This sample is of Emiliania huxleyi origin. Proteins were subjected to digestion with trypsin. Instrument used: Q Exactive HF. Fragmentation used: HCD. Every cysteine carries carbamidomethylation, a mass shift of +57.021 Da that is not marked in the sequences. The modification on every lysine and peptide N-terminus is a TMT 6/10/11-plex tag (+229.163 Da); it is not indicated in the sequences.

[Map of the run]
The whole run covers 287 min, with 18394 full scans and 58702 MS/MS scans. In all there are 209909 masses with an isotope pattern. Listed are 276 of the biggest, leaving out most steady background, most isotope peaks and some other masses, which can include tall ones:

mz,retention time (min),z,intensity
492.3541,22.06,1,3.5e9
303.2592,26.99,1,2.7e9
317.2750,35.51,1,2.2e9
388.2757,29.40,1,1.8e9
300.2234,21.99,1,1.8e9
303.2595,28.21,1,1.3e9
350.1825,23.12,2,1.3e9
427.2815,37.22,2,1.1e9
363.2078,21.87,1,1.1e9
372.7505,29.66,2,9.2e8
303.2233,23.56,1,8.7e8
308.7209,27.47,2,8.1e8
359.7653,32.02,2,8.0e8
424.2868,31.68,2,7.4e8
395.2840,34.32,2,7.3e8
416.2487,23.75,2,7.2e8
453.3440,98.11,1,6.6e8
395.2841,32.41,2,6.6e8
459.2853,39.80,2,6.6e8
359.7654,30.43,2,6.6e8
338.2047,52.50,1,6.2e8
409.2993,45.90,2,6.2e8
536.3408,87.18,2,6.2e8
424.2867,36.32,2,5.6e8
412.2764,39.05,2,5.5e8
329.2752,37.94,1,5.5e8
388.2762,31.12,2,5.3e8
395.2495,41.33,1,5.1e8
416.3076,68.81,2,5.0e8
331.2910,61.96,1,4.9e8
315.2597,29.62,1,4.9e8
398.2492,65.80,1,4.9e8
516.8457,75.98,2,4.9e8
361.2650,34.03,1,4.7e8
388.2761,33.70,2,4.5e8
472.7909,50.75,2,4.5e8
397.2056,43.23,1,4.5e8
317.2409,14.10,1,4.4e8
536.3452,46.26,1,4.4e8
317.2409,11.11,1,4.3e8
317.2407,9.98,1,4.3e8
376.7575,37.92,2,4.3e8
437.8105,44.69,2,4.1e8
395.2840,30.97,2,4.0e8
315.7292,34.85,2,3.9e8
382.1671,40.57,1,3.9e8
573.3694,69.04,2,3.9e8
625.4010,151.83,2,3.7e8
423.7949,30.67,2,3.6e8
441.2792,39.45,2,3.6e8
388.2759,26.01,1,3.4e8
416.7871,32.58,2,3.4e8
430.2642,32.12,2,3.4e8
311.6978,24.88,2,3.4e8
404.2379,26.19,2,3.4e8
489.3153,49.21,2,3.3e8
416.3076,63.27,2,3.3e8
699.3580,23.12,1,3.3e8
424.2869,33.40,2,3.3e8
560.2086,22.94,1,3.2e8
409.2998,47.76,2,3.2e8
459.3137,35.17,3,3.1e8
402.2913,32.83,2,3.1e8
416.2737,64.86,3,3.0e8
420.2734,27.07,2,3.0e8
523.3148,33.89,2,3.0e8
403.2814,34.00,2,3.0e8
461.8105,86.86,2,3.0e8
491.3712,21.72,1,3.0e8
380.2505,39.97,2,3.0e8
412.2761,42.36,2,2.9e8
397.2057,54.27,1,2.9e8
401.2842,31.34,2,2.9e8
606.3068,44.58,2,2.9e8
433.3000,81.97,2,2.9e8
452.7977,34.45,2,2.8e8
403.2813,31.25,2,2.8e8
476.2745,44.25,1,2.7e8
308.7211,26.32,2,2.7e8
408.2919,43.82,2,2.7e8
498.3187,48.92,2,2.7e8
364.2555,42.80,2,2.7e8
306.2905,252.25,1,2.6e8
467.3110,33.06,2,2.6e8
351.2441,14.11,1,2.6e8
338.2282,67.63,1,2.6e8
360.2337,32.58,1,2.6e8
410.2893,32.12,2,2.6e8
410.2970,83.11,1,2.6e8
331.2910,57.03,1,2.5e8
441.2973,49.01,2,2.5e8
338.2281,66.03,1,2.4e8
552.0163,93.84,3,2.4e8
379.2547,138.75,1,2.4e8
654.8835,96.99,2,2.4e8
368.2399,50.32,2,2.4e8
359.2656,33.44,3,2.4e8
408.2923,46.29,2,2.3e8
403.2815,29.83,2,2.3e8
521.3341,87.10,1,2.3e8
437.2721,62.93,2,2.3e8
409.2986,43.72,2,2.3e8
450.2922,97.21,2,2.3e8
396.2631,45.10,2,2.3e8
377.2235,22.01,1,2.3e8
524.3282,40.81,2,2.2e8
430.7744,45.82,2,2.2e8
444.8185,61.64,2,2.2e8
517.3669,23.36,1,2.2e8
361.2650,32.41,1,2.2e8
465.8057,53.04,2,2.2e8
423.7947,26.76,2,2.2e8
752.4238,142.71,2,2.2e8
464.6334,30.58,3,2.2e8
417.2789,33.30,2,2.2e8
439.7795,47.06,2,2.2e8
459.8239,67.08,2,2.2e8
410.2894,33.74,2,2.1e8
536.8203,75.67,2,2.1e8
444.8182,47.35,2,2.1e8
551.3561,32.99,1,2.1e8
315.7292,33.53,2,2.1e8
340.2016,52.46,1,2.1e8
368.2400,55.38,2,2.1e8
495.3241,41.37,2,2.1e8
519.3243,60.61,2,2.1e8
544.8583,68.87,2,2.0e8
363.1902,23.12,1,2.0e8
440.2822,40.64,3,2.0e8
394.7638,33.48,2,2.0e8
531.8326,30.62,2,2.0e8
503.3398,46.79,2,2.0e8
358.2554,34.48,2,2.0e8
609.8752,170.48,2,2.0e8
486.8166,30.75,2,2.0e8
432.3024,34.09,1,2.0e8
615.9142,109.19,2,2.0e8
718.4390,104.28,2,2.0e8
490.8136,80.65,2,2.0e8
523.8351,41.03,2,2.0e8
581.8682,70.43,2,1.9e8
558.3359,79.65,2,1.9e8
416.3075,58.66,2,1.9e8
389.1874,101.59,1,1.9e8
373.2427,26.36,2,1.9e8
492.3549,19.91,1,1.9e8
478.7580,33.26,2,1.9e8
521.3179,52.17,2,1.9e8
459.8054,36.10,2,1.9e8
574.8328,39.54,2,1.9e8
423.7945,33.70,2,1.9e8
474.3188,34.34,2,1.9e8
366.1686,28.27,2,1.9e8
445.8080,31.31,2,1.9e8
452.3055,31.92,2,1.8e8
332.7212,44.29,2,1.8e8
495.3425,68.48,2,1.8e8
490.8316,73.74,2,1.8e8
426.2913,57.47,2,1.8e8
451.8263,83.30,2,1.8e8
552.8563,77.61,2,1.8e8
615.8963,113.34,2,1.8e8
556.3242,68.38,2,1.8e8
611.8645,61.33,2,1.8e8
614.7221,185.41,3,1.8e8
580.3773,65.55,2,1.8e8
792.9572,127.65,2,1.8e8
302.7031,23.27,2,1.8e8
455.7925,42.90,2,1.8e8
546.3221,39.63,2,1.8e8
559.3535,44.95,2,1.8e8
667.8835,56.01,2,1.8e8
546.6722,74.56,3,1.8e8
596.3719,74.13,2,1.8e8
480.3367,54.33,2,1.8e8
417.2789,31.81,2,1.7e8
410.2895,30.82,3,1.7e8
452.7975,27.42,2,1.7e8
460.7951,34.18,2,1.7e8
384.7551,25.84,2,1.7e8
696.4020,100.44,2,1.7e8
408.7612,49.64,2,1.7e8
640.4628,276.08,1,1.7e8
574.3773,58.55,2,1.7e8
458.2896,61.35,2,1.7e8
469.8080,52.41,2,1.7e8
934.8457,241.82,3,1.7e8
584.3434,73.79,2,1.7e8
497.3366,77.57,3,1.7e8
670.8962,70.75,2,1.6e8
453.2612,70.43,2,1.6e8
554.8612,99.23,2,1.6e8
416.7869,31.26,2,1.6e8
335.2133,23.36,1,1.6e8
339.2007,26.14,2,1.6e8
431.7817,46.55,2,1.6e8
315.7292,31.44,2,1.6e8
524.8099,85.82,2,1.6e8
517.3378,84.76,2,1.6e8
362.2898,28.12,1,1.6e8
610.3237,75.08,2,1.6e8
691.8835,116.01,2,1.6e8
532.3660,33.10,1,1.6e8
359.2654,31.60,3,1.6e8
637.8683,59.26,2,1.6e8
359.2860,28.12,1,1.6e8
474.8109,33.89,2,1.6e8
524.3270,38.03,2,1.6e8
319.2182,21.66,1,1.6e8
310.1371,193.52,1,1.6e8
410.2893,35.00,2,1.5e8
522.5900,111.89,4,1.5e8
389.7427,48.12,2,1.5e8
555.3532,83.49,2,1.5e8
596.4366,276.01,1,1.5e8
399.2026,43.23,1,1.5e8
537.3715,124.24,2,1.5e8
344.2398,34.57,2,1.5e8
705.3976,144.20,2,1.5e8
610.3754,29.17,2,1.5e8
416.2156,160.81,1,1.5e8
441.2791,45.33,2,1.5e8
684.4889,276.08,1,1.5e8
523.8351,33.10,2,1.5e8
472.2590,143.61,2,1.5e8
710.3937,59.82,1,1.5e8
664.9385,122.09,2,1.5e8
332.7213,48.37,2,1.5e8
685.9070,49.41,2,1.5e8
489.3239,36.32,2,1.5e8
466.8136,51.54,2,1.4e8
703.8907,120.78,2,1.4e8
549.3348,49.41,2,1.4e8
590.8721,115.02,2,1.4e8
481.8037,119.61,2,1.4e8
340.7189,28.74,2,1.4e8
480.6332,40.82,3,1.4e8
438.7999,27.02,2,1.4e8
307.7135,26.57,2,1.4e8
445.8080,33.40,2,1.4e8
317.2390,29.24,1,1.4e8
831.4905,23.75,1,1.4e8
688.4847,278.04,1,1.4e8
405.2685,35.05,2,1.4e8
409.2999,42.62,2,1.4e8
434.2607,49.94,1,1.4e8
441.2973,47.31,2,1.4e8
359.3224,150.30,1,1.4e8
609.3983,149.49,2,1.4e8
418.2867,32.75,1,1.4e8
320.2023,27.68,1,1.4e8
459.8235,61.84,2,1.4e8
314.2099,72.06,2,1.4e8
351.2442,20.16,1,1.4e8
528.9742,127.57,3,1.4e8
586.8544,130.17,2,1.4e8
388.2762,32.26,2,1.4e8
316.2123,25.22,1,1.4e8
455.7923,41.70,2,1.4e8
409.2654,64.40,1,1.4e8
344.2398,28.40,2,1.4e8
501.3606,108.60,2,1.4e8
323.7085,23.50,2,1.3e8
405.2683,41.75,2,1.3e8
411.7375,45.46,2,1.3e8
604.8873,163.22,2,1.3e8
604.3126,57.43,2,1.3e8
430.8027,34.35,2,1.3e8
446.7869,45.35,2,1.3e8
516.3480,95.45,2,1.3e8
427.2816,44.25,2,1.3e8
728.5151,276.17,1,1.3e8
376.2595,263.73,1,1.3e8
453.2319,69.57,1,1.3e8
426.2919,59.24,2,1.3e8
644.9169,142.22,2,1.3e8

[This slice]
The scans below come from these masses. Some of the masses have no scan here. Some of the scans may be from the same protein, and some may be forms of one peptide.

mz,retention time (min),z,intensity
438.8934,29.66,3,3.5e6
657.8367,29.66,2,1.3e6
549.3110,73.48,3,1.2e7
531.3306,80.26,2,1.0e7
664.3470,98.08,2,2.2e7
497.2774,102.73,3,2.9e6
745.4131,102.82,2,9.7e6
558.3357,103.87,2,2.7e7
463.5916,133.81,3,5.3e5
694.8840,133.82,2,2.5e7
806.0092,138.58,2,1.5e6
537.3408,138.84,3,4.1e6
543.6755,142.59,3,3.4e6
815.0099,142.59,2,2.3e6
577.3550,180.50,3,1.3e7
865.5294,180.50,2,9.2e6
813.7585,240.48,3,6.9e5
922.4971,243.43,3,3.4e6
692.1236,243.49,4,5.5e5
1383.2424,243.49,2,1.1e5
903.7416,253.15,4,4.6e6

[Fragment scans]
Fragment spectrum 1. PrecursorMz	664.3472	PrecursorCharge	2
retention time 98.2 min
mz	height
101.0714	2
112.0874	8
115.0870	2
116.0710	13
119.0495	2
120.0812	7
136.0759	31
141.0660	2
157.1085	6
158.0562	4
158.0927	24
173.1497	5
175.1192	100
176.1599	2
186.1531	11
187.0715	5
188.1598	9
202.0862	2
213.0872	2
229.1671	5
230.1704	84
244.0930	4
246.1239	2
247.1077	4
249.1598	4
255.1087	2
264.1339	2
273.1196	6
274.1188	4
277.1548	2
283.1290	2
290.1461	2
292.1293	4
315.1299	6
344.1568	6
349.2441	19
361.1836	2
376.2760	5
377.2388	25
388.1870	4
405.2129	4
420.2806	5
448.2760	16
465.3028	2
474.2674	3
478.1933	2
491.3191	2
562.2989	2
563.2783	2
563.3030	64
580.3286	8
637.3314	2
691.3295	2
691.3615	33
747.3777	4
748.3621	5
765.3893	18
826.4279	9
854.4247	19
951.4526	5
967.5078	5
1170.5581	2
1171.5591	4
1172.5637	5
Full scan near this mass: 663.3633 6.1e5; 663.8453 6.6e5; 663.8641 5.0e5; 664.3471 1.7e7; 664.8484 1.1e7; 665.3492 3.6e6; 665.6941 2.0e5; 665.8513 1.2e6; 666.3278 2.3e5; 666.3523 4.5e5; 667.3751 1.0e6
Fragment annotation: 175.12 y1 +R; 290.15 y2 +D; 361.18 y3 +A; 474.27 y4 +I; 637.33 y5 +Y; 765.39 y6 +Q; 951.45 y8 +AD; 377.24 b1 +F; 448.28 b2 +A; 563.30 b3 +D; 691.36 b4 +Q; 854.42 b5 +Y; 967.51 b6 +I; 157.11 y1-18; 158.09 y1-17; 273.12 y2-17; 344.16 y3-17; 747.38 y6-18; 748.36 y6-17; 349.24 a1; 420.28 a2; 826.43 a5; 187.07 internal AD; 244.09 internal DQ; 249.16 internal YI-28; 264.13 internal QY-28; 277.15 internal YI; 292.13 internal QY; 315.13 internal ADQ; 405.21 internal QYI; 478.19 internal ADQY; 101.07 immonium Q; 112.09 immonium R-17; 120.08 immonium F; 136.08 immonium Y; 230.17 cleaved tag
Call: FADQYIADR
Confidence in the match: 99%

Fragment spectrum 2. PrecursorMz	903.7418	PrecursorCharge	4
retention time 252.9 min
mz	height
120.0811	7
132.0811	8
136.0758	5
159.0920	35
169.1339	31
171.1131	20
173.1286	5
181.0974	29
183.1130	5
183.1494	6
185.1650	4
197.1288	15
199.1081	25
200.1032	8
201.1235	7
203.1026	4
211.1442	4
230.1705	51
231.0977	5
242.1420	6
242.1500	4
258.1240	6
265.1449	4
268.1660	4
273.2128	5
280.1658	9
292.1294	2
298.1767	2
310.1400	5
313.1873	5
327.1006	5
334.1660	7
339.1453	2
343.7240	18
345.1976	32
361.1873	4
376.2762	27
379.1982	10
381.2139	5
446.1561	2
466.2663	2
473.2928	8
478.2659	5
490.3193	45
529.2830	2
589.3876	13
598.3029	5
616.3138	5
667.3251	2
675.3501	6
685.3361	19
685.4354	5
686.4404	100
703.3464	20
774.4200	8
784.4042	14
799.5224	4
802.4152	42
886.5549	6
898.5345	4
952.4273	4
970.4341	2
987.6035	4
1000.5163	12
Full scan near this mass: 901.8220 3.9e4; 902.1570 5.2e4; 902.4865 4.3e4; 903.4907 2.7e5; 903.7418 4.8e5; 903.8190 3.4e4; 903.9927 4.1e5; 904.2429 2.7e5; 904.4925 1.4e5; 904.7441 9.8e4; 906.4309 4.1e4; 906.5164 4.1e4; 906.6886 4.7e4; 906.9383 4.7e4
Fragment annotation: 376.28 y1 +K; 490.32 y2 +N; 589.39 y3 +V; 686.44 y4 +P; 343.72 y4^2; 799.52 y5 +I; 886.55 y6 +S; 987.60 y7 +T; 345.20 b1 +D; 529.28 b3 +PS; 616.31 b4 +S; 703.35 b5 +S; 802.42 b6 +V; 1000.52 b8 +PT; 473.29 y2-17; 598.30 b4-18; 685.34 b5-18; 784.40 b6-18; 675.35 a5; 774.42 a6; 169.13 internal VP-28; 171.11 internal VA; 173.13 internal TV-28; 181.10 internal PT-18; 183.11 internal TV-18; 183.15 internal IP-28; 197.13 internal VP; 199.11 internal PT; 200.10 internal AQ; 201.12 internal TV; 203.10 internal TE-28; 211.14 internal IP; 231.10 internal TE; 242.15 internal QI; 258.12 internal AW; 280.17 internal VPT-18; 298.18 internal VPT; 313.19 internal IAQ; 159.09 immonium W; 230.17 cleaved tag
Call: DPSSSVPTPTVTEEDIAQIVAAWTSIPVNK as its M+1 isotope
Confidence in the match: 90%

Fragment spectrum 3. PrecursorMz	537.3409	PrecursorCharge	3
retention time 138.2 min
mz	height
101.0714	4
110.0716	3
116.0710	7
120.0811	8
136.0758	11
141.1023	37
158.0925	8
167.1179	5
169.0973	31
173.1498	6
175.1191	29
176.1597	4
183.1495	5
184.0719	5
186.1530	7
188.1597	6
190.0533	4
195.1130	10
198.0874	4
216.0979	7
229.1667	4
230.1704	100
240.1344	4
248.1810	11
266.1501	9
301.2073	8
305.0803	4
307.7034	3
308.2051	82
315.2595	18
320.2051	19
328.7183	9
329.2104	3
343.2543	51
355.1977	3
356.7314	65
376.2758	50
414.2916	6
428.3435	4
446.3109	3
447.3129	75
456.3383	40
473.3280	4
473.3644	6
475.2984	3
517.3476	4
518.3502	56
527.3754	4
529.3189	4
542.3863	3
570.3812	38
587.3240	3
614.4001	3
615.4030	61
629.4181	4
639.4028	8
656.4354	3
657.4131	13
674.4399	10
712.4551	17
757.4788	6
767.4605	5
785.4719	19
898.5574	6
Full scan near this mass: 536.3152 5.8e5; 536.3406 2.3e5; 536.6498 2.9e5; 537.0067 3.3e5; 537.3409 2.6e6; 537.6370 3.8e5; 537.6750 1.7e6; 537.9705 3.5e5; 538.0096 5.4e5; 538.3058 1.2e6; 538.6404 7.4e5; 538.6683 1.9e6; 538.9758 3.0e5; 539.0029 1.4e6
Fragment annotation: 376.28 y1 +K; 447.31 y2 +A; 518.35 y3 +A; 615.40 y4 +P; 308.21 y4^2; 712.46 y5 +P; 356.73 y5^2; 343.25 b1 +L; 456.34 b2 +L; 570.38 b3 +N; 657.41 b4 +S; 785.47 b5 +Q; 898.56 b6 +L; 639.40 b4-18; 767.46 b5-18; 315.26 a1; 428.34 a2; 542.39 a3; 629.42 a4; 757.48 a5; 141.10 internal PA-28; 167.12 internal PP-28; 169.10 internal PA; 195.11 internal PP; 198.09 internal SQ-18; 216.10 internal SQ; 240.13 internal PAA; 266.15 internal PPA; 101.07 immonium Q; 230.17 cleaved tag
Call: LLNSQLPPAAK
Confidence in the match: 99%

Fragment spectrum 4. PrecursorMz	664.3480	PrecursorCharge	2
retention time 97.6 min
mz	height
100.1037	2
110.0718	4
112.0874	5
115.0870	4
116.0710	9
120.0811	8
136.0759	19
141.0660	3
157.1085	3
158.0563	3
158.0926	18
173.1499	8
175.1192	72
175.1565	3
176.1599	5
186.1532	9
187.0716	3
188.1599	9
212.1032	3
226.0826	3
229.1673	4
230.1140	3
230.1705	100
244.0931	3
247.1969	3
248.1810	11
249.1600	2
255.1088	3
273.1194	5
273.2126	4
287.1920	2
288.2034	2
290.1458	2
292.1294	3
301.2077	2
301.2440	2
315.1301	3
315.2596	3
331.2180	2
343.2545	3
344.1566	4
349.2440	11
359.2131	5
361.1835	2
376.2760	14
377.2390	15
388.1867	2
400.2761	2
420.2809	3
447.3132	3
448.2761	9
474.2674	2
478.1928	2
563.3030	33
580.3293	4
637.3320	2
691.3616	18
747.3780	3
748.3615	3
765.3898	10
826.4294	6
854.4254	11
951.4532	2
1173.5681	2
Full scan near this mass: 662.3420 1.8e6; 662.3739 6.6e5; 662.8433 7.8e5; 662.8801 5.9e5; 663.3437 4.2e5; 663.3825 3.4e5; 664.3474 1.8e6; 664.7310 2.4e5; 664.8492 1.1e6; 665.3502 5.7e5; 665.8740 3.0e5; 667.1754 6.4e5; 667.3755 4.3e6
The same precursor as scan 1. Recurring here: that scan's b5, y1, y2, y3, y4, y5, y6 and y8.
Fragment annotation: 175.12 y1 +R; 290.15 y2 +D; 361.18 y3 +A; 474.27 y4 +I; 637.33 y5 +Y; 765.39 y6 +Q; 951.45 y8 +AD; 377.24 b1 +F; 448.28 b2 +A; 563.30 b3 +D; 691.36 b4 +Q; 854.43 b5 +Y; 157.11 y1-18; 158.09 y1-17; 273.12 y2-17; 344.16 y3-17; 747.38 y6-18; 748.36 y6-17; 349.24 a1; 420.28 a2; 826.43 a5; 187.07 internal AD; 244.09 internal DQ; 292.13 internal QY; 315.13 internal ADQ; 478.19 internal ADQY; 112.09 immonium R-17; 120.08 immonium F; 136.08 immonium Y; 230.17 cleaved tag
Call: FADQYIADR
Confidence in the match: 99%

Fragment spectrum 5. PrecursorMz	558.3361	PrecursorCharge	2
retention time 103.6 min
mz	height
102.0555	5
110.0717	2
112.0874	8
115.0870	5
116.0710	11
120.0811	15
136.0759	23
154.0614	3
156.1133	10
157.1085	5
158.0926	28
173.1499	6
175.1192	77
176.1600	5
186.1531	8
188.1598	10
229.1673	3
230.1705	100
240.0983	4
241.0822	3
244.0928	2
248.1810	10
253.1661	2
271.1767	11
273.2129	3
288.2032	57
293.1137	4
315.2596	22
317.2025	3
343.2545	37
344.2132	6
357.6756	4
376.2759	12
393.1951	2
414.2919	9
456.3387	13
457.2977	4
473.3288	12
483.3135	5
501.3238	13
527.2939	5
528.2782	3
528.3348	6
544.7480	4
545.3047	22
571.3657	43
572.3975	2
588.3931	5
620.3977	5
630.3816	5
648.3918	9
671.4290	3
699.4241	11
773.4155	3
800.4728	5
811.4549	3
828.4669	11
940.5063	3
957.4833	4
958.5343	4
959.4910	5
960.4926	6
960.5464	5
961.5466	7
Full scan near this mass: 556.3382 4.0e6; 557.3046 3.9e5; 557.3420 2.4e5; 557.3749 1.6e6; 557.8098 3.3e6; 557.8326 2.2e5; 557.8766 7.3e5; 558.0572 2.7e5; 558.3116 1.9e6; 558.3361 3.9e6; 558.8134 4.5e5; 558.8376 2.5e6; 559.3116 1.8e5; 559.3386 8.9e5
Fragment annotation: 175.12 y1 +R; 288.20 y2 +L; 545.30 y4 +QE; 773.42 y6 +LD; 343.25 b1 +L; 456.34 b2 +L; 571.37 b3 +D; 699.42 b4 +Q; 828.47 b5 +E; 157.11 y1-18; 158.09 y1-17; 271.18 y2-17; 527.29 y4-18; 528.28 y4-17; 315.26 a1; 671.43 a4; 800.47 a5; 244.09 internal DQ; 102.06 immonium E; 112.09 immonium R-17; 230.17 cleaved tag
Call: LLDQELR
Confidence in the match: 99%

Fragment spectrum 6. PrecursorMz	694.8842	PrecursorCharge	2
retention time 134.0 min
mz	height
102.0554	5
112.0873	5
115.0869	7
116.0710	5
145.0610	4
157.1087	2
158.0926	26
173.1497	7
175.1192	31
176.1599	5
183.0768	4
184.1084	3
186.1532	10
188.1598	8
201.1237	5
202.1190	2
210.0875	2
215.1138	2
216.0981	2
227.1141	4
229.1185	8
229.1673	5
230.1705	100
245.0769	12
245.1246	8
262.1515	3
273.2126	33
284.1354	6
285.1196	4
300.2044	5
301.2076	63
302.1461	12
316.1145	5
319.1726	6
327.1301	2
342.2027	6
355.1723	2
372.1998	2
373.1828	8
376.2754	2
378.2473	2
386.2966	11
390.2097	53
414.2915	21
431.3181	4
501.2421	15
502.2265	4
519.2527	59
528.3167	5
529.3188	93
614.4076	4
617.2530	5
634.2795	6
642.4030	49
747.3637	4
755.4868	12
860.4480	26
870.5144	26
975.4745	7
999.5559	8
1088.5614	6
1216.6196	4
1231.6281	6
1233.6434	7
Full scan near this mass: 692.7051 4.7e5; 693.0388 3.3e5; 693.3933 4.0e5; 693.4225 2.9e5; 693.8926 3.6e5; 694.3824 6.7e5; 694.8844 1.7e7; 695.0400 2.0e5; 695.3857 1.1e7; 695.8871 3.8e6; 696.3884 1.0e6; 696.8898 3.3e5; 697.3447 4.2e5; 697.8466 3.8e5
Fragment annotation: 175.12 y1 +R; 262.15 y2 +S; 319.17 y3 +G; 390.21 y4 +A; 519.25 y5 +E; 634.28 y6 +D; 747.36 y7 +I; 860.45 y8 +L; 975.47 y9 +D; 1088.56 y10 +I; 301.21 b1 +A; 414.29 b2 +I; 529.32 b3 +D; 642.40 b4 +L; 755.49 b5 +I; 870.51 b6 +D; 999.56 b7 +E; 157.11 y1-18; 158.09 y1-17; 245.12 y2-17; 302.15 y3-17; 372.20 y4-18; 373.18 y4-17; 501.24 y5-18; 502.23 y5-17; 617.25 y6-17; 273.21 a1; 386.30 a2; 614.41 a4; 145.06 internal GS; 201.12 internal ID-28; 216.10 internal AGS; 229.12 internal ID; 245.08 internal DE; 316.11 internal DEA; 342.20 internal IDL; 102.06 immonium E; 112.09 immonium R-17; 230.17 cleaved tag
Call: AIDLIDEAGSR
Confidence in the match: 99%

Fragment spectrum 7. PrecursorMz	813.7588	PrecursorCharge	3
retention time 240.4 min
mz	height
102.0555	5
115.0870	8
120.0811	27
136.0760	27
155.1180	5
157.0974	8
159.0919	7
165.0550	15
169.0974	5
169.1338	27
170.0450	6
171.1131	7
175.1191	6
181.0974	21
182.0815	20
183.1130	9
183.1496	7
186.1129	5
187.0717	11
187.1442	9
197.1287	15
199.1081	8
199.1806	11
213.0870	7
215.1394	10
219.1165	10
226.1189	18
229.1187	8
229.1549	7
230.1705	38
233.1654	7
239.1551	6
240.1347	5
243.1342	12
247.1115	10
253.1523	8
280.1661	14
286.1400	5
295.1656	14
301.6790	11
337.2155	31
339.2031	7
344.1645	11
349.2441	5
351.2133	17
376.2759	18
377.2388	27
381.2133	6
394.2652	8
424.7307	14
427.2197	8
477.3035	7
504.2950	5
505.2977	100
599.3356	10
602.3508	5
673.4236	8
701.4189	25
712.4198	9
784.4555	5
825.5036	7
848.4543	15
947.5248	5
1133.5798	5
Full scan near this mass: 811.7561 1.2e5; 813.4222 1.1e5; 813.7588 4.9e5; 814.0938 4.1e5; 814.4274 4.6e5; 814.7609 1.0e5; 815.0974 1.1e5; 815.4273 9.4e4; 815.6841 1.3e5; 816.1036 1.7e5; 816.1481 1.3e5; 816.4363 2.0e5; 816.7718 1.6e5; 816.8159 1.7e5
Fragment annotation: 182.08 y1 +Y; 295.17 y2 +L; 377.24 b1 +F; 505.30 b2 +Q; 602.35 b3 +P; 701.42 b4 +V; 848.45 b5 +M(+15.99); 947.52 b6 +V; 1133.58 b8 +GE; 784.46 b5-64; 349.24 a1; 477.30 a2; 673.42 a4; 286.14 internal VGE; 344.16 internal PVM(+15.99); 427.22 internal EPTV; 102.06 immonium E; 120.08 immonium F; 136.08 immonium Y; 230.17 cleaved tag
Call: FQPVM(+15.99)VGEPTVEETIEILY
Confidence in the match: 99%

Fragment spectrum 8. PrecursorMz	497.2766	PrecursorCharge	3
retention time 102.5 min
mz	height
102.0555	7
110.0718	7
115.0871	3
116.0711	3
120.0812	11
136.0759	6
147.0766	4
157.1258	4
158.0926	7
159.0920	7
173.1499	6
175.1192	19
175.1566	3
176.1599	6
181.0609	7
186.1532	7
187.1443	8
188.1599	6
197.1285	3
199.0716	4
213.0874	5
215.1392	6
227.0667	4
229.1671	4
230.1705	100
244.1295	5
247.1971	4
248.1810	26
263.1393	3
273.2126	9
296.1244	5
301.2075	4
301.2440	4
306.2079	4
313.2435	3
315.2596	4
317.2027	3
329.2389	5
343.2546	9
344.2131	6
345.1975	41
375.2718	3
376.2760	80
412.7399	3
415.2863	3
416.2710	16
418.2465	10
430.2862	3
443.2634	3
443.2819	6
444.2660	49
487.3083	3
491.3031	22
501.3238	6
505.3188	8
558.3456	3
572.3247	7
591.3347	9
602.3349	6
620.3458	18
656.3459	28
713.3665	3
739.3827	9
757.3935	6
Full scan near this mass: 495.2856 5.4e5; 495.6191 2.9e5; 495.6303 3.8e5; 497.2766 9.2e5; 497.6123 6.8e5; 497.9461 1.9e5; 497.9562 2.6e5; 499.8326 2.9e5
Fragment annotation: 376.28 y1 +K; 491.30 y2 +D; 620.35 y3 +E; 345.20 b1 +D; 444.27 b2 +V; 656.35 b4 +PD; 757.39 b5 +T; 602.33 y3-18; 739.38 b5-18; 317.20 a1; 416.27 a2; 187.14 internal TL-28; 197.13 internal VP; 213.09 internal PD; 215.14 internal TL; 102.06 immonium E; 230.17 cleaved tag
Call: DVPDTLEDK
Confidence in the match: 99%

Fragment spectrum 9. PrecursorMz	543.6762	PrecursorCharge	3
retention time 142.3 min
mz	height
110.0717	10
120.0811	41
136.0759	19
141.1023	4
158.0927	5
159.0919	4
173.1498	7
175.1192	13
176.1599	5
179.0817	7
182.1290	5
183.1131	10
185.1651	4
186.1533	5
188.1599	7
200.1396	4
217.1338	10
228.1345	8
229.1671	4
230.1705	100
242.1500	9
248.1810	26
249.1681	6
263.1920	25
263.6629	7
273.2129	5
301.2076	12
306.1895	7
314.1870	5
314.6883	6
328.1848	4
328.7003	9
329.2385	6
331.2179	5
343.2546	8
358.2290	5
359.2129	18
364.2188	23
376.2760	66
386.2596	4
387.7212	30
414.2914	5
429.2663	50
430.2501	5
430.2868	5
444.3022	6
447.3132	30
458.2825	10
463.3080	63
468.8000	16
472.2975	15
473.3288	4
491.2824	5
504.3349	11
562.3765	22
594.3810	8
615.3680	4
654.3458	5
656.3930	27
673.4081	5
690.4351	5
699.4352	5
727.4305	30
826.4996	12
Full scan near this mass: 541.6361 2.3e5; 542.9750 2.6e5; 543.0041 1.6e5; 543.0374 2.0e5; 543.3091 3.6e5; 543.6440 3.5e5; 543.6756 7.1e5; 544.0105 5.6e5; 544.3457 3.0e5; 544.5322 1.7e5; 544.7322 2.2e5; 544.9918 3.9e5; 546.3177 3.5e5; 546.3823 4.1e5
Fragment annotation: 376.28 y1 +K; 463.31 y2 +S; 562.38 y3 +V; 690.44 y4 +Q; 301.21 b1 +A; 429.27 b2 +Q; 656.39 b4 +IN; 727.43 b5 +A; 826.50 b6 +V; 673.41 y4-17; 273.21 a1; 699.44 a5; 230.17 cleaved tag
Call: AQINAVIQVSK
Confidence in the match: 99%

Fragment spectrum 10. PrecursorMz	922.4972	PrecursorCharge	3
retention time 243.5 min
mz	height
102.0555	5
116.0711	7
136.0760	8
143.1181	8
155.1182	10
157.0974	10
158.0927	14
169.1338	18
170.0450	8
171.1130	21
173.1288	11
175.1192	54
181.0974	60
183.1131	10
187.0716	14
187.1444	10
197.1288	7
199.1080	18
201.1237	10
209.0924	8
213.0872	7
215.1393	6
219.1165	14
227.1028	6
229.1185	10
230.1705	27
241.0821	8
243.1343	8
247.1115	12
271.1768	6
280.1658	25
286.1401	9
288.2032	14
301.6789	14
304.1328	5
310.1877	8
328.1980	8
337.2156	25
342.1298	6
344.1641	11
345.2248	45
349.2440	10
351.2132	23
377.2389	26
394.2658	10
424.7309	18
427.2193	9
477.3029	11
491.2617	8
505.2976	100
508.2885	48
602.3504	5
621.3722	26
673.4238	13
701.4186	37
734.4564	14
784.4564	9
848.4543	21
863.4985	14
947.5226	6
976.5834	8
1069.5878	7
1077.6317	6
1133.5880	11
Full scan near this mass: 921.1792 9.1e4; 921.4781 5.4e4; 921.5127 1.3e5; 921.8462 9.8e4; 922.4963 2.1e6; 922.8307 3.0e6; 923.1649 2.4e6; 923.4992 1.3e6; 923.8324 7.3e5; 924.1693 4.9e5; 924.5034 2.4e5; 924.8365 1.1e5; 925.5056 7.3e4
Against scan 7, this peptide measures about 326.22 Da heavier. The peaks in common include that scan's b1, b2, b3, b4, b5, b6 and b8. Moved by the same mass: that scan's y1 to 508.29 (y4 here), y2 to 621.37 (y5 here).
Fragment annotation: 175.12 y1 +R; 288.20 y2 +L; 345.22 y3 +G; 508.29 y4 +Y; 621.37 y5 +L; 734.46 y6 +I; 863.50 y7 +E; 976.58 y8 +I; 1077.63 y9 +T; 377.24 b1 +F; 505.30 b2 +Q; 602.35 b3 +P; 701.42 b4 +V; 848.45 b5 +M(+15.99); 947.52 b6 +V; 1133.59 b8 +GE; 158.09 y1-17; 271.18 y2-17; 328.20 y3-17; 491.26 y4-17; 784.46 b5-64; 1069.59 b8-64; 349.24 a1; 477.30 a2; 673.42 a4; 143.12 internal GL-28; 157.10 internal VG; 169.13 internal PV-28; 171.11 internal GL; 173.13 internal TV-28; 181.10 internal PT-18; 183.11 internal TV-18; 187.07 internal GE; 187.14 internal TI-28; 197.13 internal PV; 199.11 internal PT; 201.12 internal TV; 209.09 internal EP-18; 215.14 internal TI; 219.12 internal VM(+15.99)-28; 227.10 internal EP; 229.12 internal VE; 243.13 internal IE; 247.11 internal VM(+15.99); 286.14 internal VGE; 304.13 internal M(+15.99)VG; 344.16 internal PVM(+15.99); 427.22 internal EPTV; 102.06 immonium E; 136.08 immonium Y; 230.17 cleaved tag
Call: FQPVM(+15.99)VGEPTVEETIEILYGLR
Confidence in the match: 99%

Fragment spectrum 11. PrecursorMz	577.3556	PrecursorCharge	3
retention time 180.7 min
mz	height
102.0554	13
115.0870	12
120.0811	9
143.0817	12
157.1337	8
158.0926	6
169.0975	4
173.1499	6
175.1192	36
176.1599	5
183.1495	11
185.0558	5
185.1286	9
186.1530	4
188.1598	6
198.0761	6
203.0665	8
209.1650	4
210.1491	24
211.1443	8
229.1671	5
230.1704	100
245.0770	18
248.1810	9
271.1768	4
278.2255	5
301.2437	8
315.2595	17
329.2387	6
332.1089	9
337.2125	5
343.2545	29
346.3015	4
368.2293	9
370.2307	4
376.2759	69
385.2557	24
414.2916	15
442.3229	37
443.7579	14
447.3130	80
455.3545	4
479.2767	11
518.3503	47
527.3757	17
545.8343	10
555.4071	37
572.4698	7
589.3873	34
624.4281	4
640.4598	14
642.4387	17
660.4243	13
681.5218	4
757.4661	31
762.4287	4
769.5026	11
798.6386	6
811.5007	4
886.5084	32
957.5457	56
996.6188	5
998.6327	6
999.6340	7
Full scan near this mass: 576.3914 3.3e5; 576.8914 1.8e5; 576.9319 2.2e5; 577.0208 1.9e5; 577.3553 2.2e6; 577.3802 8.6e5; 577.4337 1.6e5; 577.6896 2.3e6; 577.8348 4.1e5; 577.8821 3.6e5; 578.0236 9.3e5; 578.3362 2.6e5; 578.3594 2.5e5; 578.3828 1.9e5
Fragment annotation: 376.28 y1 +K; 447.31 y2 +A; 518.35 y3 +A; 589.39 y4 +A; 660.42 y5 +A; 343.25 b1 +L; 442.32 b2 +V; 555.41 b3 +I; 642.44 b4 +S; 757.47 b5 +D; 886.51 b6 +E; 957.55 b7 +A; 624.43 b4-18; 315.26 a1; 115.09 internal AA-28; 143.08 internal AA; 157.13 internal AL-28; 185.06 internal SD-18; 185.13 internal AL; 203.07 internal SD; 245.08 internal DE; 332.11 internal SDE; 102.06 immonium E; 230.17 cleaved tag
Call: LVISDEALAAAAK
Confidence in the match: 99%

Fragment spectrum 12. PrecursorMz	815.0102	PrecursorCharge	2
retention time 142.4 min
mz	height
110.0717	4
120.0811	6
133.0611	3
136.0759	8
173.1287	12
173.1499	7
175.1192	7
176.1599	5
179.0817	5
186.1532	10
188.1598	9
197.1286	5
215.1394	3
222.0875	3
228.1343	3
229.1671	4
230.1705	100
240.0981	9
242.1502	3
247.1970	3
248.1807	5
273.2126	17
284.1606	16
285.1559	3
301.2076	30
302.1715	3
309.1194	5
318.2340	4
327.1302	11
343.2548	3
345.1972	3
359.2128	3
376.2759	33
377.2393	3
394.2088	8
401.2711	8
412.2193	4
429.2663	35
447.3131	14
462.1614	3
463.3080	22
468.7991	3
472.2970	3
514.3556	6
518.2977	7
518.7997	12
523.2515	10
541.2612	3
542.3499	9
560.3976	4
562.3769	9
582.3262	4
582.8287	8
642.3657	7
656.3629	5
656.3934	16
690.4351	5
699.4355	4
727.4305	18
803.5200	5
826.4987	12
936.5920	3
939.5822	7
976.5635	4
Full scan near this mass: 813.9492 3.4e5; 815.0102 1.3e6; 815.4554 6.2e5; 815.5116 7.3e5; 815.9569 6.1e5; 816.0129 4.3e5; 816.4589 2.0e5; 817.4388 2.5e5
Same neutral mass as scan 9, at another charge and at about the same time. Recurring here: that scan's b2, b4, b5, b6, y1, y2, y3 and y4.
Fragment annotation: 376.28 y1 +K; 463.31 y2 +S; 562.38 y3 +V; 690.44 y4 +Q; 803.52 y5 +I; 301.21 b1 +A; 429.27 b2 +Q; 542.35 b3 +I; 656.39 b4 +N; 727.43 b5 +A; 826.50 b6 +V; 939.58 b7 +I; 273.21 a1; 401.27 a2; 514.36 a3; 699.44 a5; 285.16 internal NAV; 230.17 cleaved tag
Call: AQINAVIQVSK
Confidence in the match: 99%

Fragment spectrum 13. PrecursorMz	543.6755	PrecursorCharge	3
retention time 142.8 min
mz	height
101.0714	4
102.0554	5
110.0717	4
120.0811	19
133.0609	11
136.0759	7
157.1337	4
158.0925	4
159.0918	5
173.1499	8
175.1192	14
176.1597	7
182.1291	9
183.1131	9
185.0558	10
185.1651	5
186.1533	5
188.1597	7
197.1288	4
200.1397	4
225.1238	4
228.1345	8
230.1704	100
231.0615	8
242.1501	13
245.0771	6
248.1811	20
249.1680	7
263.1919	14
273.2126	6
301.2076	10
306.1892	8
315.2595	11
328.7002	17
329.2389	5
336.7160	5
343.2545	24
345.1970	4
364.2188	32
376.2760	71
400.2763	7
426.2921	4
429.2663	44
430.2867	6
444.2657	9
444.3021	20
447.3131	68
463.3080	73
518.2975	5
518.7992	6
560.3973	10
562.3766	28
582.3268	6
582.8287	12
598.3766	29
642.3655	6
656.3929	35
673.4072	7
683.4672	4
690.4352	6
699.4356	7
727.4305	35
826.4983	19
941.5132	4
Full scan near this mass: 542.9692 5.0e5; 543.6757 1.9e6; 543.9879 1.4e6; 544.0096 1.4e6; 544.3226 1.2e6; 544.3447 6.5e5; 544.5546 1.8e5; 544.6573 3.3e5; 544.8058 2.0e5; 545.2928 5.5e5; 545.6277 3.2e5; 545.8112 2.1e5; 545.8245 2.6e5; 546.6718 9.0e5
The same neutral mass as scan 12, in a different charge state and at about the same time. Shared peaks include scan 12's b2, b4, b5, b6, y1, y2, y3 and y4.
Fragment annotation: 376.28 y1 +K; 463.31 y2 +S; 562.38 y3 +V; 690.44 y4 +Q; 301.21 b1 +A; 429.27 b2 +Q; 656.39 b4 +IN; 727.43 b5 +A; 826.50 b6 +V; 673.41 y4-17; 336.72 y4-18^2; 273.21 a1; 699.44 a5; 101.07 immonium Q; 230.17 cleaved tag
Call: AQINAVIQVSK
Confidence in the match: 99%

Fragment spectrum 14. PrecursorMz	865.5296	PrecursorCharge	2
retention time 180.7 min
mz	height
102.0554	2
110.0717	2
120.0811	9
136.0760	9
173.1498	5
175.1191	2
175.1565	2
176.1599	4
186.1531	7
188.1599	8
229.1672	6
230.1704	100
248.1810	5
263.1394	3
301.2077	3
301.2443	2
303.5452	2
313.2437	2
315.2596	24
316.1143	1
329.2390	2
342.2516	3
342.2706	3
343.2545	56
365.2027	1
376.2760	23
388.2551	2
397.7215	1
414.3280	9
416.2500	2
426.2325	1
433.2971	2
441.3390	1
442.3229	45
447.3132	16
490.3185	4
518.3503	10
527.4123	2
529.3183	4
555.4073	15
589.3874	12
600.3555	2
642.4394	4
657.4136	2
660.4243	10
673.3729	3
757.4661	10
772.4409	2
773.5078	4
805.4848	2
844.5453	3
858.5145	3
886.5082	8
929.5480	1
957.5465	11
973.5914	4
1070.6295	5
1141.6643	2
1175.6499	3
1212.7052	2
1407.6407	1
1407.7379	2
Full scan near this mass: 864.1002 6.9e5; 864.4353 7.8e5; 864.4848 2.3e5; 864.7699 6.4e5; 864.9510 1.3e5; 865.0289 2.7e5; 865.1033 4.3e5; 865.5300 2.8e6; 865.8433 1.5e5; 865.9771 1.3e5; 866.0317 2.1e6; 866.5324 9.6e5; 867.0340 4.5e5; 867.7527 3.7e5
Same neutral mass as scan 11, in a different charge state and at about the same time. Recurring here: scan 11's b5, b6, b7, y1, y2, y3, y4 and y5.
Fragment annotation: 376.28 y1 +K; 447.31 y2 +A; 518.35 y3 +A; 589.39 y4 +A; 660.42 y5 +A; 773.51 y6 +L; 844.55 y7 +A; 973.59 y8 +E; 1175.65 y10 +SD; 343.25 b1 +L; 442.32 b2 +V; 555.41 b3 +I; 642.44 b4 +S; 757.47 b5 +D; 886.51 b6 +E; 957.55 b7 +A; 1070.63 b8 +L; 1141.66 b9 +A; 1212.71 b10 +A; 315.26 a1; 414.33 a2; 527.41 a3; 858.51 a6; 929.55 a7; 316.11 internal DEA; 102.06 immonium E; 230.17 cleaved tag
Call: LVISDEALAAAAK
Confidence in the match: 99%

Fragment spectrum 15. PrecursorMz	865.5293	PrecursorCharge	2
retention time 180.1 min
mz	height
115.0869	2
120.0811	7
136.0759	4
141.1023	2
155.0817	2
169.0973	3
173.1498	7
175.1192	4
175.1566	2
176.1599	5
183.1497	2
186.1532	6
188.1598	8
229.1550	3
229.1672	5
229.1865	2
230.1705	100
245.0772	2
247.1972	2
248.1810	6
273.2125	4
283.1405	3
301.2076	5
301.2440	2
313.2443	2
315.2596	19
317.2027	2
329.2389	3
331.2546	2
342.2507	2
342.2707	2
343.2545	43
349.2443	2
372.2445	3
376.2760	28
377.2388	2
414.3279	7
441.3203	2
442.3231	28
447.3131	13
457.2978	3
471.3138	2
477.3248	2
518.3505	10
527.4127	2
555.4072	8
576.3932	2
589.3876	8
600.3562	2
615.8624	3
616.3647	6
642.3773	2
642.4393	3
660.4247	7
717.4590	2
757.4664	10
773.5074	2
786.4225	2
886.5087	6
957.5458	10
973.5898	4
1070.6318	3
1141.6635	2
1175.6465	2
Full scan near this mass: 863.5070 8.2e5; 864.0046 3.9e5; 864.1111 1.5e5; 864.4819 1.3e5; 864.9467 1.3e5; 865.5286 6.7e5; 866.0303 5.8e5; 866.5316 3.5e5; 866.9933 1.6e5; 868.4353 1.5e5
The same precursor as scan 14. The peaks in common include that scan's y1, y2, y3, y4, y5, y6, y8 and y10.
Fragment annotation: 376.28 y1 +K; 447.31 y2 +A; 518.35 y3 +A; 589.39 y4 +A; 660.42 y5 +A; 773.51 y6 +L; 973.59 y8 +EA; 1175.65 y10 +SD; 343.25 b1 +L; 442.32 b2 +V; 555.41 b3 +I; 642.44 b4 +S; 757.47 b5 +D; 886.51 b6 +E; 957.55 b7 +A; 1070.63 b8 +L; 1141.66 b9 +A; 315.26 a1; 414.33 a2; 527.41 a3; 245.08 internal DE; 230.17 cleaved tag
Call: LVISDEALAAAAK
Confidence in the match: 99%

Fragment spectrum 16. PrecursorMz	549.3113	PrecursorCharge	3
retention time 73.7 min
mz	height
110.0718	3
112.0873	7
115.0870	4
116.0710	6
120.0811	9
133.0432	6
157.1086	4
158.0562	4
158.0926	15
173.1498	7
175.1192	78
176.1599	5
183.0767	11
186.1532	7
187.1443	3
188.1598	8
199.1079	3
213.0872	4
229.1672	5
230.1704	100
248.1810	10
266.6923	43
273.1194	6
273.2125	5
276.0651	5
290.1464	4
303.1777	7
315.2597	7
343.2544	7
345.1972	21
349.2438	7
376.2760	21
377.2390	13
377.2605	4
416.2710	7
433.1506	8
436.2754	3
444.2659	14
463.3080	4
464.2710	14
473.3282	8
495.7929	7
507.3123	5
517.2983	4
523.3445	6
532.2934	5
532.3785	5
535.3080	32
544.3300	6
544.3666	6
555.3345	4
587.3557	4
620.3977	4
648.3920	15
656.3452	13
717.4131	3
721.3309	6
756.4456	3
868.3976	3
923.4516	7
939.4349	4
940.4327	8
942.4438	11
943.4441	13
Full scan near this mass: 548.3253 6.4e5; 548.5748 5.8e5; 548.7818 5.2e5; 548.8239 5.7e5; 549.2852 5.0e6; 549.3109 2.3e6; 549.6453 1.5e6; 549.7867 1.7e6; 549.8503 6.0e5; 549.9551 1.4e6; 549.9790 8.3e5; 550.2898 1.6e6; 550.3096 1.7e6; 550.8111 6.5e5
Compared with scan 8, this peptide measures about 156.10 Da heavier. The peaks in common include scan 8's b1, b2 and b4. Moved by the same mass: that scan's y1 to 532.38 (y2 here).
Fragment annotation: 175.12 y1 +R; 532.38 y2 +K; 266.69 y2^2; 495.79 y6^2; 345.20 b1 +D; 444.27 b2 +V; 656.35 b4 +PD; 157.11 y1-18; 158.09 y1-17; 416.27 a2; 112.09 immonium R-17; 230.17 cleaved tag
Call: DVPDTLEDKR
Confidence in the match: 98%

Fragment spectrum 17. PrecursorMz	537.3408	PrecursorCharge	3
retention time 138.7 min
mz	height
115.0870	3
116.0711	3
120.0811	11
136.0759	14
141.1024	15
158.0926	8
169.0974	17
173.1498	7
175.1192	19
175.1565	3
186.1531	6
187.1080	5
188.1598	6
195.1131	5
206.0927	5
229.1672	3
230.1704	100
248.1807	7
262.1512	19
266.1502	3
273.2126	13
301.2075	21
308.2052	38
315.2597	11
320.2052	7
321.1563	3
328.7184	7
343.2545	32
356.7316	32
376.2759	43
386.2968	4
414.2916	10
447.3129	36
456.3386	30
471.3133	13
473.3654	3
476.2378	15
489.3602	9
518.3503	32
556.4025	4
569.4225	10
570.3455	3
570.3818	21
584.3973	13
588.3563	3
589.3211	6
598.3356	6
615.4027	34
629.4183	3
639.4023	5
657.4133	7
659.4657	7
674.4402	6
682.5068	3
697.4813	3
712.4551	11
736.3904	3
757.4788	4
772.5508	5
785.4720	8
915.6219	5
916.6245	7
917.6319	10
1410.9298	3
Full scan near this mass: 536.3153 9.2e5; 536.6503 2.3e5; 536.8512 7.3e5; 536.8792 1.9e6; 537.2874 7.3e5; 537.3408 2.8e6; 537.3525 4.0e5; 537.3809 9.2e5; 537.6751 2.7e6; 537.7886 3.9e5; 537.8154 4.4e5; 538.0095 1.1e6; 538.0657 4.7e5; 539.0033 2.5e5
Same precursor as scan 3. Shared peaks include that scan's b5, y1, y2, y3, y4, y4^2, y5 and y5^2.
Fragment annotation: 376.28 y1 +K; 447.31 y2 +A; 518.35 y3 +A; 615.40 y4 +P; 308.21 y4^2; 712.46 y5 +P; 356.73 y5^2; 343.25 b1 +L; 456.34 b2 +L; 570.38 b3 +N; 657.41 b4 +S; 785.47 b5 +Q; 639.40 b4-18; 315.26 a1; 629.42 a4; 757.48 a5; 141.10 internal PA-28; 169.10 internal PA; 195.11 internal PP; 266.15 internal PPA; 230.17 cleaved tag
Call: LLNSQLPPAAK
Confidence in the match: 99%

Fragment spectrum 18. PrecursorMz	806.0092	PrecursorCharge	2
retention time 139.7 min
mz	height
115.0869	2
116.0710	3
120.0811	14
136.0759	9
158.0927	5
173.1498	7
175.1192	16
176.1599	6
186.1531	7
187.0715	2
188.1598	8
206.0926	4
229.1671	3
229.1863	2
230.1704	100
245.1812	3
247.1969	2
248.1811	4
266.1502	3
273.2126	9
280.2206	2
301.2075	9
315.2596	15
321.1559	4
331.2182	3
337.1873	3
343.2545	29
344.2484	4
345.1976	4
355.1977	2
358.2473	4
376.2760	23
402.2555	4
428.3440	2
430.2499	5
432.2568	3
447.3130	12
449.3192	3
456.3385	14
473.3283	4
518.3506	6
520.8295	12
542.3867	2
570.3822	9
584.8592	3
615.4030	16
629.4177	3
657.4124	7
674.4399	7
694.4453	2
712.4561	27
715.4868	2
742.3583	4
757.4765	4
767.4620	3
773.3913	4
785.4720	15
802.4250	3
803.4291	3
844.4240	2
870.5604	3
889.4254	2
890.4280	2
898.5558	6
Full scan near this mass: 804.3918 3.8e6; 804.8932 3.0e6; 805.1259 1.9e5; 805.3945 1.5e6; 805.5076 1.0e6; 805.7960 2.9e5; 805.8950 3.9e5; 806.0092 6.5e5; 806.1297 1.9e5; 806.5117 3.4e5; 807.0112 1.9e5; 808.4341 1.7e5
Fragment annotation: 376.28 y1 +K; 447.31 y2 +A; 518.35 y3 +A; 615.40 y4 +P; 712.46 y5 +P; 343.25 b1 +L; 456.34 b2 +L; 570.38 b3 +N; 657.41 b4 +S; 785.47 b5 +Q; 898.56 b6 +L; 767.46 b5-18; 315.26 a1; 428.34 a2; 542.39 a3; 629.42 a4; 757.48 a5; 870.56 a6; 266.15 internal PPA; 337.19 internal PPAA; 230.17 cleaved tag
Call: LLNSQLPPAAK as its M+1 isotope
Confidence in the match: 99%

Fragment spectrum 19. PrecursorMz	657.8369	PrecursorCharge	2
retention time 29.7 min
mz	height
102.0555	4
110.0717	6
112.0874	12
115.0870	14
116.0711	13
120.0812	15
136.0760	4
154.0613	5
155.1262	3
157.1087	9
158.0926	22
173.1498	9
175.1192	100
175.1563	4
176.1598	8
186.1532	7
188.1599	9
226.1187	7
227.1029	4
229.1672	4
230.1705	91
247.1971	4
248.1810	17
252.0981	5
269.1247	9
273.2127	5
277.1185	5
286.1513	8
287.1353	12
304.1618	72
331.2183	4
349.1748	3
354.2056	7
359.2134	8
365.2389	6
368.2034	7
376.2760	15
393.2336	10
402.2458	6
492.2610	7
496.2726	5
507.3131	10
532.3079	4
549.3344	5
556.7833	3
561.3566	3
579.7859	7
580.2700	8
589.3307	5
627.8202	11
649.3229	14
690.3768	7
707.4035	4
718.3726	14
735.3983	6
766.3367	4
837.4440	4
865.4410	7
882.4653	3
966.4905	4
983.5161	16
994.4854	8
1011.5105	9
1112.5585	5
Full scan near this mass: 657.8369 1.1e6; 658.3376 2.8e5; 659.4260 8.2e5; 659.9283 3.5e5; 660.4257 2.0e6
Fragment annotation: 175.12 y1 +R; 304.16 y2 +E; 580.27 y4 +FE; 766.34 y6 +GE; 393.23 b1 +Y; 549.33 b2 +R; 735.40 b4 +GE; 368.20 b4^2; 882.47 b5 +F; 1011.51 b6 +E; 157.11 y1-18; 158.09 y1-17; 286.15 y2-18; 287.14 y2-17; 532.31 b2-17; 589.33 b3-17; 718.37 b4-17; 865.44 b5-17; 994.49 b6-17; 365.24 a1; 707.40 a4; 983.52 a6; 649.32 precursor-17^2; 277.12 internal EF; 102.06 immonium E; 112.09 immonium R-17; 120.08 immonium F; 136.08 immonium Y; 230.17 cleaved tag
Call: YRGEFEER
Confidence in the match: 99%

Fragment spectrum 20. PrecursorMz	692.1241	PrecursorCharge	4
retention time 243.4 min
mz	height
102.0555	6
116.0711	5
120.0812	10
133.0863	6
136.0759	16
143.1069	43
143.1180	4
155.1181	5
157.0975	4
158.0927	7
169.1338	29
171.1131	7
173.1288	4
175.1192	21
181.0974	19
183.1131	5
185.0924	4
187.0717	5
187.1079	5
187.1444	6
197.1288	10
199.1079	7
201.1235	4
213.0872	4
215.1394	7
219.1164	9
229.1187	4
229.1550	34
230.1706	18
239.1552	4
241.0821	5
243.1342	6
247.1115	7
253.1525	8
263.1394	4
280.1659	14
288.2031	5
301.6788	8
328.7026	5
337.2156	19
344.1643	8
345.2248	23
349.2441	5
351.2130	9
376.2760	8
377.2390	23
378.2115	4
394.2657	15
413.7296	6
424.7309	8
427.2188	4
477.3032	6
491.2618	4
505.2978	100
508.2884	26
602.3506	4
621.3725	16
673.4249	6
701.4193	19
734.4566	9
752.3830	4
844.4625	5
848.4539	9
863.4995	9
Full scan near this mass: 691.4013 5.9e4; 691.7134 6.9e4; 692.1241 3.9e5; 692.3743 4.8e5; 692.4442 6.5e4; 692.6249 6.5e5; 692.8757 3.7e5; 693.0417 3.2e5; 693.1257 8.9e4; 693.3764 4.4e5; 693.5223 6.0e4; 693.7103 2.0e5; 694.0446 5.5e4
The same neutral mass as scan 10, at another charge and at about the same time. Recurring here: scan 10's b5, y1, y2, y3, y4, y5, y6 and y7.
Fragment annotation: 175.12 y1 +R; 288.20 y2 +L; 345.22 y3 +G; 508.29 y4 +Y; 621.37 y5 +L; 734.46 y6 +I; 863.50 y7 +E; 377.24 b1 +F; 505.30 b2 +Q; 602.35 b3 +P; 701.42 b4 +V; 848.45 b5 +M(+15.99); 158.09 y1-17; 491.26 y4-17; 349.24 a1; 477.30 a2; 673.42 a4; 143.12 internal GL-28; 157.10 internal VG; 169.13 internal PV-28; 171.11 internal GL; 173.13 internal TV-28; 181.10 internal PT-18; 183.11 internal TV-18; 187.07 internal GE; 187.14 internal TI-28; 197.13 internal PV; 199.11 internal PT; 201.12 internal TV; 215.14 internal TI; 219.12 internal VM(+15.99)-28; 229.12 internal VE; 243.13 internal IE; 247.11 internal VM(+15.99); 344.16 internal PVM(+15.99); 427.22 internal EPTV; 102.06 immonium E; 120.08 immonium F; 136.08 immonium Y; 230.17 cleaved tag
Call: FQPVM(+15.99)VGEPTVEETIEILYGLR
Confidence in the match: 99%

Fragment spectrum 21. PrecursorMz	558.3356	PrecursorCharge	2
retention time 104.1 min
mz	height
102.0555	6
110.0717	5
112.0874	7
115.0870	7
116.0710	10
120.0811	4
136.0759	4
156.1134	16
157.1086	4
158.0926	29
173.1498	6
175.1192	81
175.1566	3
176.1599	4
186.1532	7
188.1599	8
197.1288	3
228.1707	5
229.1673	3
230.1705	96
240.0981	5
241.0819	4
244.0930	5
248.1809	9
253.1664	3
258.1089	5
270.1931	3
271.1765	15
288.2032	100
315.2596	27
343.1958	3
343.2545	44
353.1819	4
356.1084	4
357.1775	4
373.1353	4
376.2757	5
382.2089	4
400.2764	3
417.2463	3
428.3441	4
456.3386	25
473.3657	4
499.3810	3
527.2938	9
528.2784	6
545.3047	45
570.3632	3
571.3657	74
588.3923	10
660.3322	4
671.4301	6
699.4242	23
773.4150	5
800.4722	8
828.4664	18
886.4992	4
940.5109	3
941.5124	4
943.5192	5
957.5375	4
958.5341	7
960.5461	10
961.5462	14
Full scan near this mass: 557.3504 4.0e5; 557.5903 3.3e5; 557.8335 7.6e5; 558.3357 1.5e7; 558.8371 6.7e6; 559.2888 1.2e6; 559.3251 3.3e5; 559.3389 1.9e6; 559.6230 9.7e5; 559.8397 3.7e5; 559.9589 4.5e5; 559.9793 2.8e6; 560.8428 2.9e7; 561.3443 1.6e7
The same precursor as scan 5. Shared peaks include scan 5's b2, b3, b4, b5, y1, y2, y4 and y6.
Fragment annotation: 175.12 y1 +R; 288.20 y2 +L; 417.25 y3 +E; 545.30 y4 +Q; 660.33 y5 +D; 773.42 y6 +L; 343.25 b1 +L; 456.34 b2 +L; 571.37 b3 +D; 699.42 b4 +Q; 828.47 b5 +E; 157.11 y1-18; 158.09 y1-17; 270.19 y2-18; 271.18 y2-17; 527.29 y4-18; 528.28 y4-17; 315.26 a1; 428.34 a2; 671.43 a4; 800.47 a5; 240.10 internal QE-18; 244.09 internal DQ; 258.11 internal QE; 357.18 internal LDQ; 373.14 internal DQE; 102.06 immonium E; 112.09 immonium R-17; 230.17 cleaved tag
Call: LLDQELR
Confidence in the match: 99%

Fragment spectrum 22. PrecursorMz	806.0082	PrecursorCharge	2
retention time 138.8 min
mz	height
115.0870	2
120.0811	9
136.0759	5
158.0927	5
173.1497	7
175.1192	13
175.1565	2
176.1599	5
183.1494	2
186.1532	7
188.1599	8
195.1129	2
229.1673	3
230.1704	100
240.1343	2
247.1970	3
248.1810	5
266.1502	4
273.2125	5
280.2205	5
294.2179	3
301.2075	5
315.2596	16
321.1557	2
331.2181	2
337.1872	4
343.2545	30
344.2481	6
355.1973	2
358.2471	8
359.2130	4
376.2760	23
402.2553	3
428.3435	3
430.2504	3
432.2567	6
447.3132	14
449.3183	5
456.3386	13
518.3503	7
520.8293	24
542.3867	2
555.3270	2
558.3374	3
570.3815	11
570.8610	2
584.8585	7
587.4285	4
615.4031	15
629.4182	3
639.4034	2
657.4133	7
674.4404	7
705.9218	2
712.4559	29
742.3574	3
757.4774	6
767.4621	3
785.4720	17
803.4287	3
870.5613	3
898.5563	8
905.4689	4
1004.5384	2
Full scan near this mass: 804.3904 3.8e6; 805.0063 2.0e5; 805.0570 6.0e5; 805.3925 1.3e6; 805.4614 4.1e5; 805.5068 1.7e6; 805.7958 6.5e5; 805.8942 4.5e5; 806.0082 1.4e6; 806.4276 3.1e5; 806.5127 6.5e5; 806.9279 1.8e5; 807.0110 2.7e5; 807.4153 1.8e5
Fragment annotation: 376.28 y1 +K; 447.31 y2 +A; 518.35 y3 +A; 615.40 y4 +P; 712.46 y5 +P; 343.25 b1 +L; 456.34 b2 +L; 570.38 b3 +N; 657.41 b4 +S; 785.47 b5 +Q; 898.56 b6 +L; 639.40 b4-18; 767.46 b5-18; 315.26 a1; 428.34 a2; 542.39 a3; 629.42 a4; 757.48 a5; 870.56 a6; 240.13 internal PAA; 266.15 internal PPA; 337.19 internal PPAA; 230.17 cleaved tag
Call: LLNSQLPPAAK as its M+1 isotope
Confidence in the match: 99%

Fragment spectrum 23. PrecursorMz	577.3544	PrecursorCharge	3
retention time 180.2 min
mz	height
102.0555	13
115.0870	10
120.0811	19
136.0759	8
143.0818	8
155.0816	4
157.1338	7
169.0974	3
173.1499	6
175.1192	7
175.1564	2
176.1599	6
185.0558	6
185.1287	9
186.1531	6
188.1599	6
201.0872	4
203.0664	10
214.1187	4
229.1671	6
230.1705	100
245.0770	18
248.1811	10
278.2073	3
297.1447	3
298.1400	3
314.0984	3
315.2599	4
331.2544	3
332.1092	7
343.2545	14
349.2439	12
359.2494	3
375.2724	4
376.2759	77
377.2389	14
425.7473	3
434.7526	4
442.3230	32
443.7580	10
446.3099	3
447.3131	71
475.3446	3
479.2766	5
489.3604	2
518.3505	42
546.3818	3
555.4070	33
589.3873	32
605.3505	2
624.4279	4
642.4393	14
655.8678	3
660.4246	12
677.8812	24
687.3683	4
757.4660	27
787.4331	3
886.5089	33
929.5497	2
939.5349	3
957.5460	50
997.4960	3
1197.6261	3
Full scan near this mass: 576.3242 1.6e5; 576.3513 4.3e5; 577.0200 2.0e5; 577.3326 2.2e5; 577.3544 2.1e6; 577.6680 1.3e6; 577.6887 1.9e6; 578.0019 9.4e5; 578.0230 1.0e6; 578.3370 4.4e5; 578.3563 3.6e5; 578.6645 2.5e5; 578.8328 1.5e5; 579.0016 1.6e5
Same neutral mass as scan 15, at another charge and at about the same time. Shared peaks include that scan's b5, b6, b7, y1, y2, y3, y4 and y5.
Fragment annotation: 376.28 y1 +K; 447.31 y2 +A; 518.35 y3 +A; 589.39 y4 +A; 660.42 y5 +A; 343.25 b1 +L; 442.32 b2 +V; 555.41 b3 +I; 642.44 b4 +S; 757.47 b5 +D; 886.51 b6 +E; 957.55 b7 +A; 359.25 y1-17; 624.43 b4-18; 939.53 b7-18; 315.26 a1; 929.55 a7; 115.09 internal AA-28; 143.08 internal AA; 157.13 internal AL-28; 185.06 internal SD-18; 185.13 internal AL; 201.09 internal EA; 203.07 internal SD; 214.12 internal AAA; 245.08 internal DE; 314.10 internal SDE-18; 332.11 internal SDE; 102.06 immonium E; 230.17 cleaved tag
Call: LVISDEALAAAAK
Confidence in the match: 99%

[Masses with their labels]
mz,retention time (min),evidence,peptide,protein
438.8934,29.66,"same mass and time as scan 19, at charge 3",YRGEFEER,clpC
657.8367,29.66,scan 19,YRGEFEER,clpC
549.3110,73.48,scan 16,DVPDTLEDKR,clpC
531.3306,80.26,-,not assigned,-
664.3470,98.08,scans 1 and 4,FADQYIADR,clpC
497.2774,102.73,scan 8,DVPDTLEDK,clpC
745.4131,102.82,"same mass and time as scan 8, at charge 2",DVPDTLEDK,clpC
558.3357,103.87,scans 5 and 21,LLDQELR,clpC
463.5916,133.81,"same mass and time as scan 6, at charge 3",AIDLIDEAGSR,clpC
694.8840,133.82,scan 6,AIDLIDEAGSR,clpC
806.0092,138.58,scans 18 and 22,LLNSQLPPAAK as its M+1 isotope,clpC
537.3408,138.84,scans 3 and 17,LLNSQLPPAAK,clpC
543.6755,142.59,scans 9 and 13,AQINAVIQVSK,clpC
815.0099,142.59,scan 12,AQINAVIQVSK,clpC
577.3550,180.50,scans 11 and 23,LVISDEALAAAAK,clpC
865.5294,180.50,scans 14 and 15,LVISDEALAAAAK,clpC
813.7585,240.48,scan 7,FQPVM(+15.99)VGEPTVEETIEILY,clpC
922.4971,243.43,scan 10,FQPVM(+15.99)VGEPTVEETIEILYGLR,clpC
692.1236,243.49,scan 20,FQPVM(+15.99)VGEPTVEETIEILYGLR,clpC
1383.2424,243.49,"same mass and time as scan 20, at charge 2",FQPVM(+15.99)VGEPTVEETIEILYGLR,clpC
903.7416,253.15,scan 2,DPSSSVPTPTVTEEDIAQIVAAWTSIPVNK as its M+1 isotope,clpC

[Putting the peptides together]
- Scans 1, 2, 3, 4, 5, 6, 7, 8, 9, 10, 11, 12, 13, 14, 15, 16, 17, 18, 19, 20, 21, 22 and 23: 12 peptides of Clp protease ATP binding subunit (clpC, Q4G3D0). These scans cover residues 229-238, 253-260, 334-355, 364-385, 391-401, 404-421 and 451-491 of its 817 residues.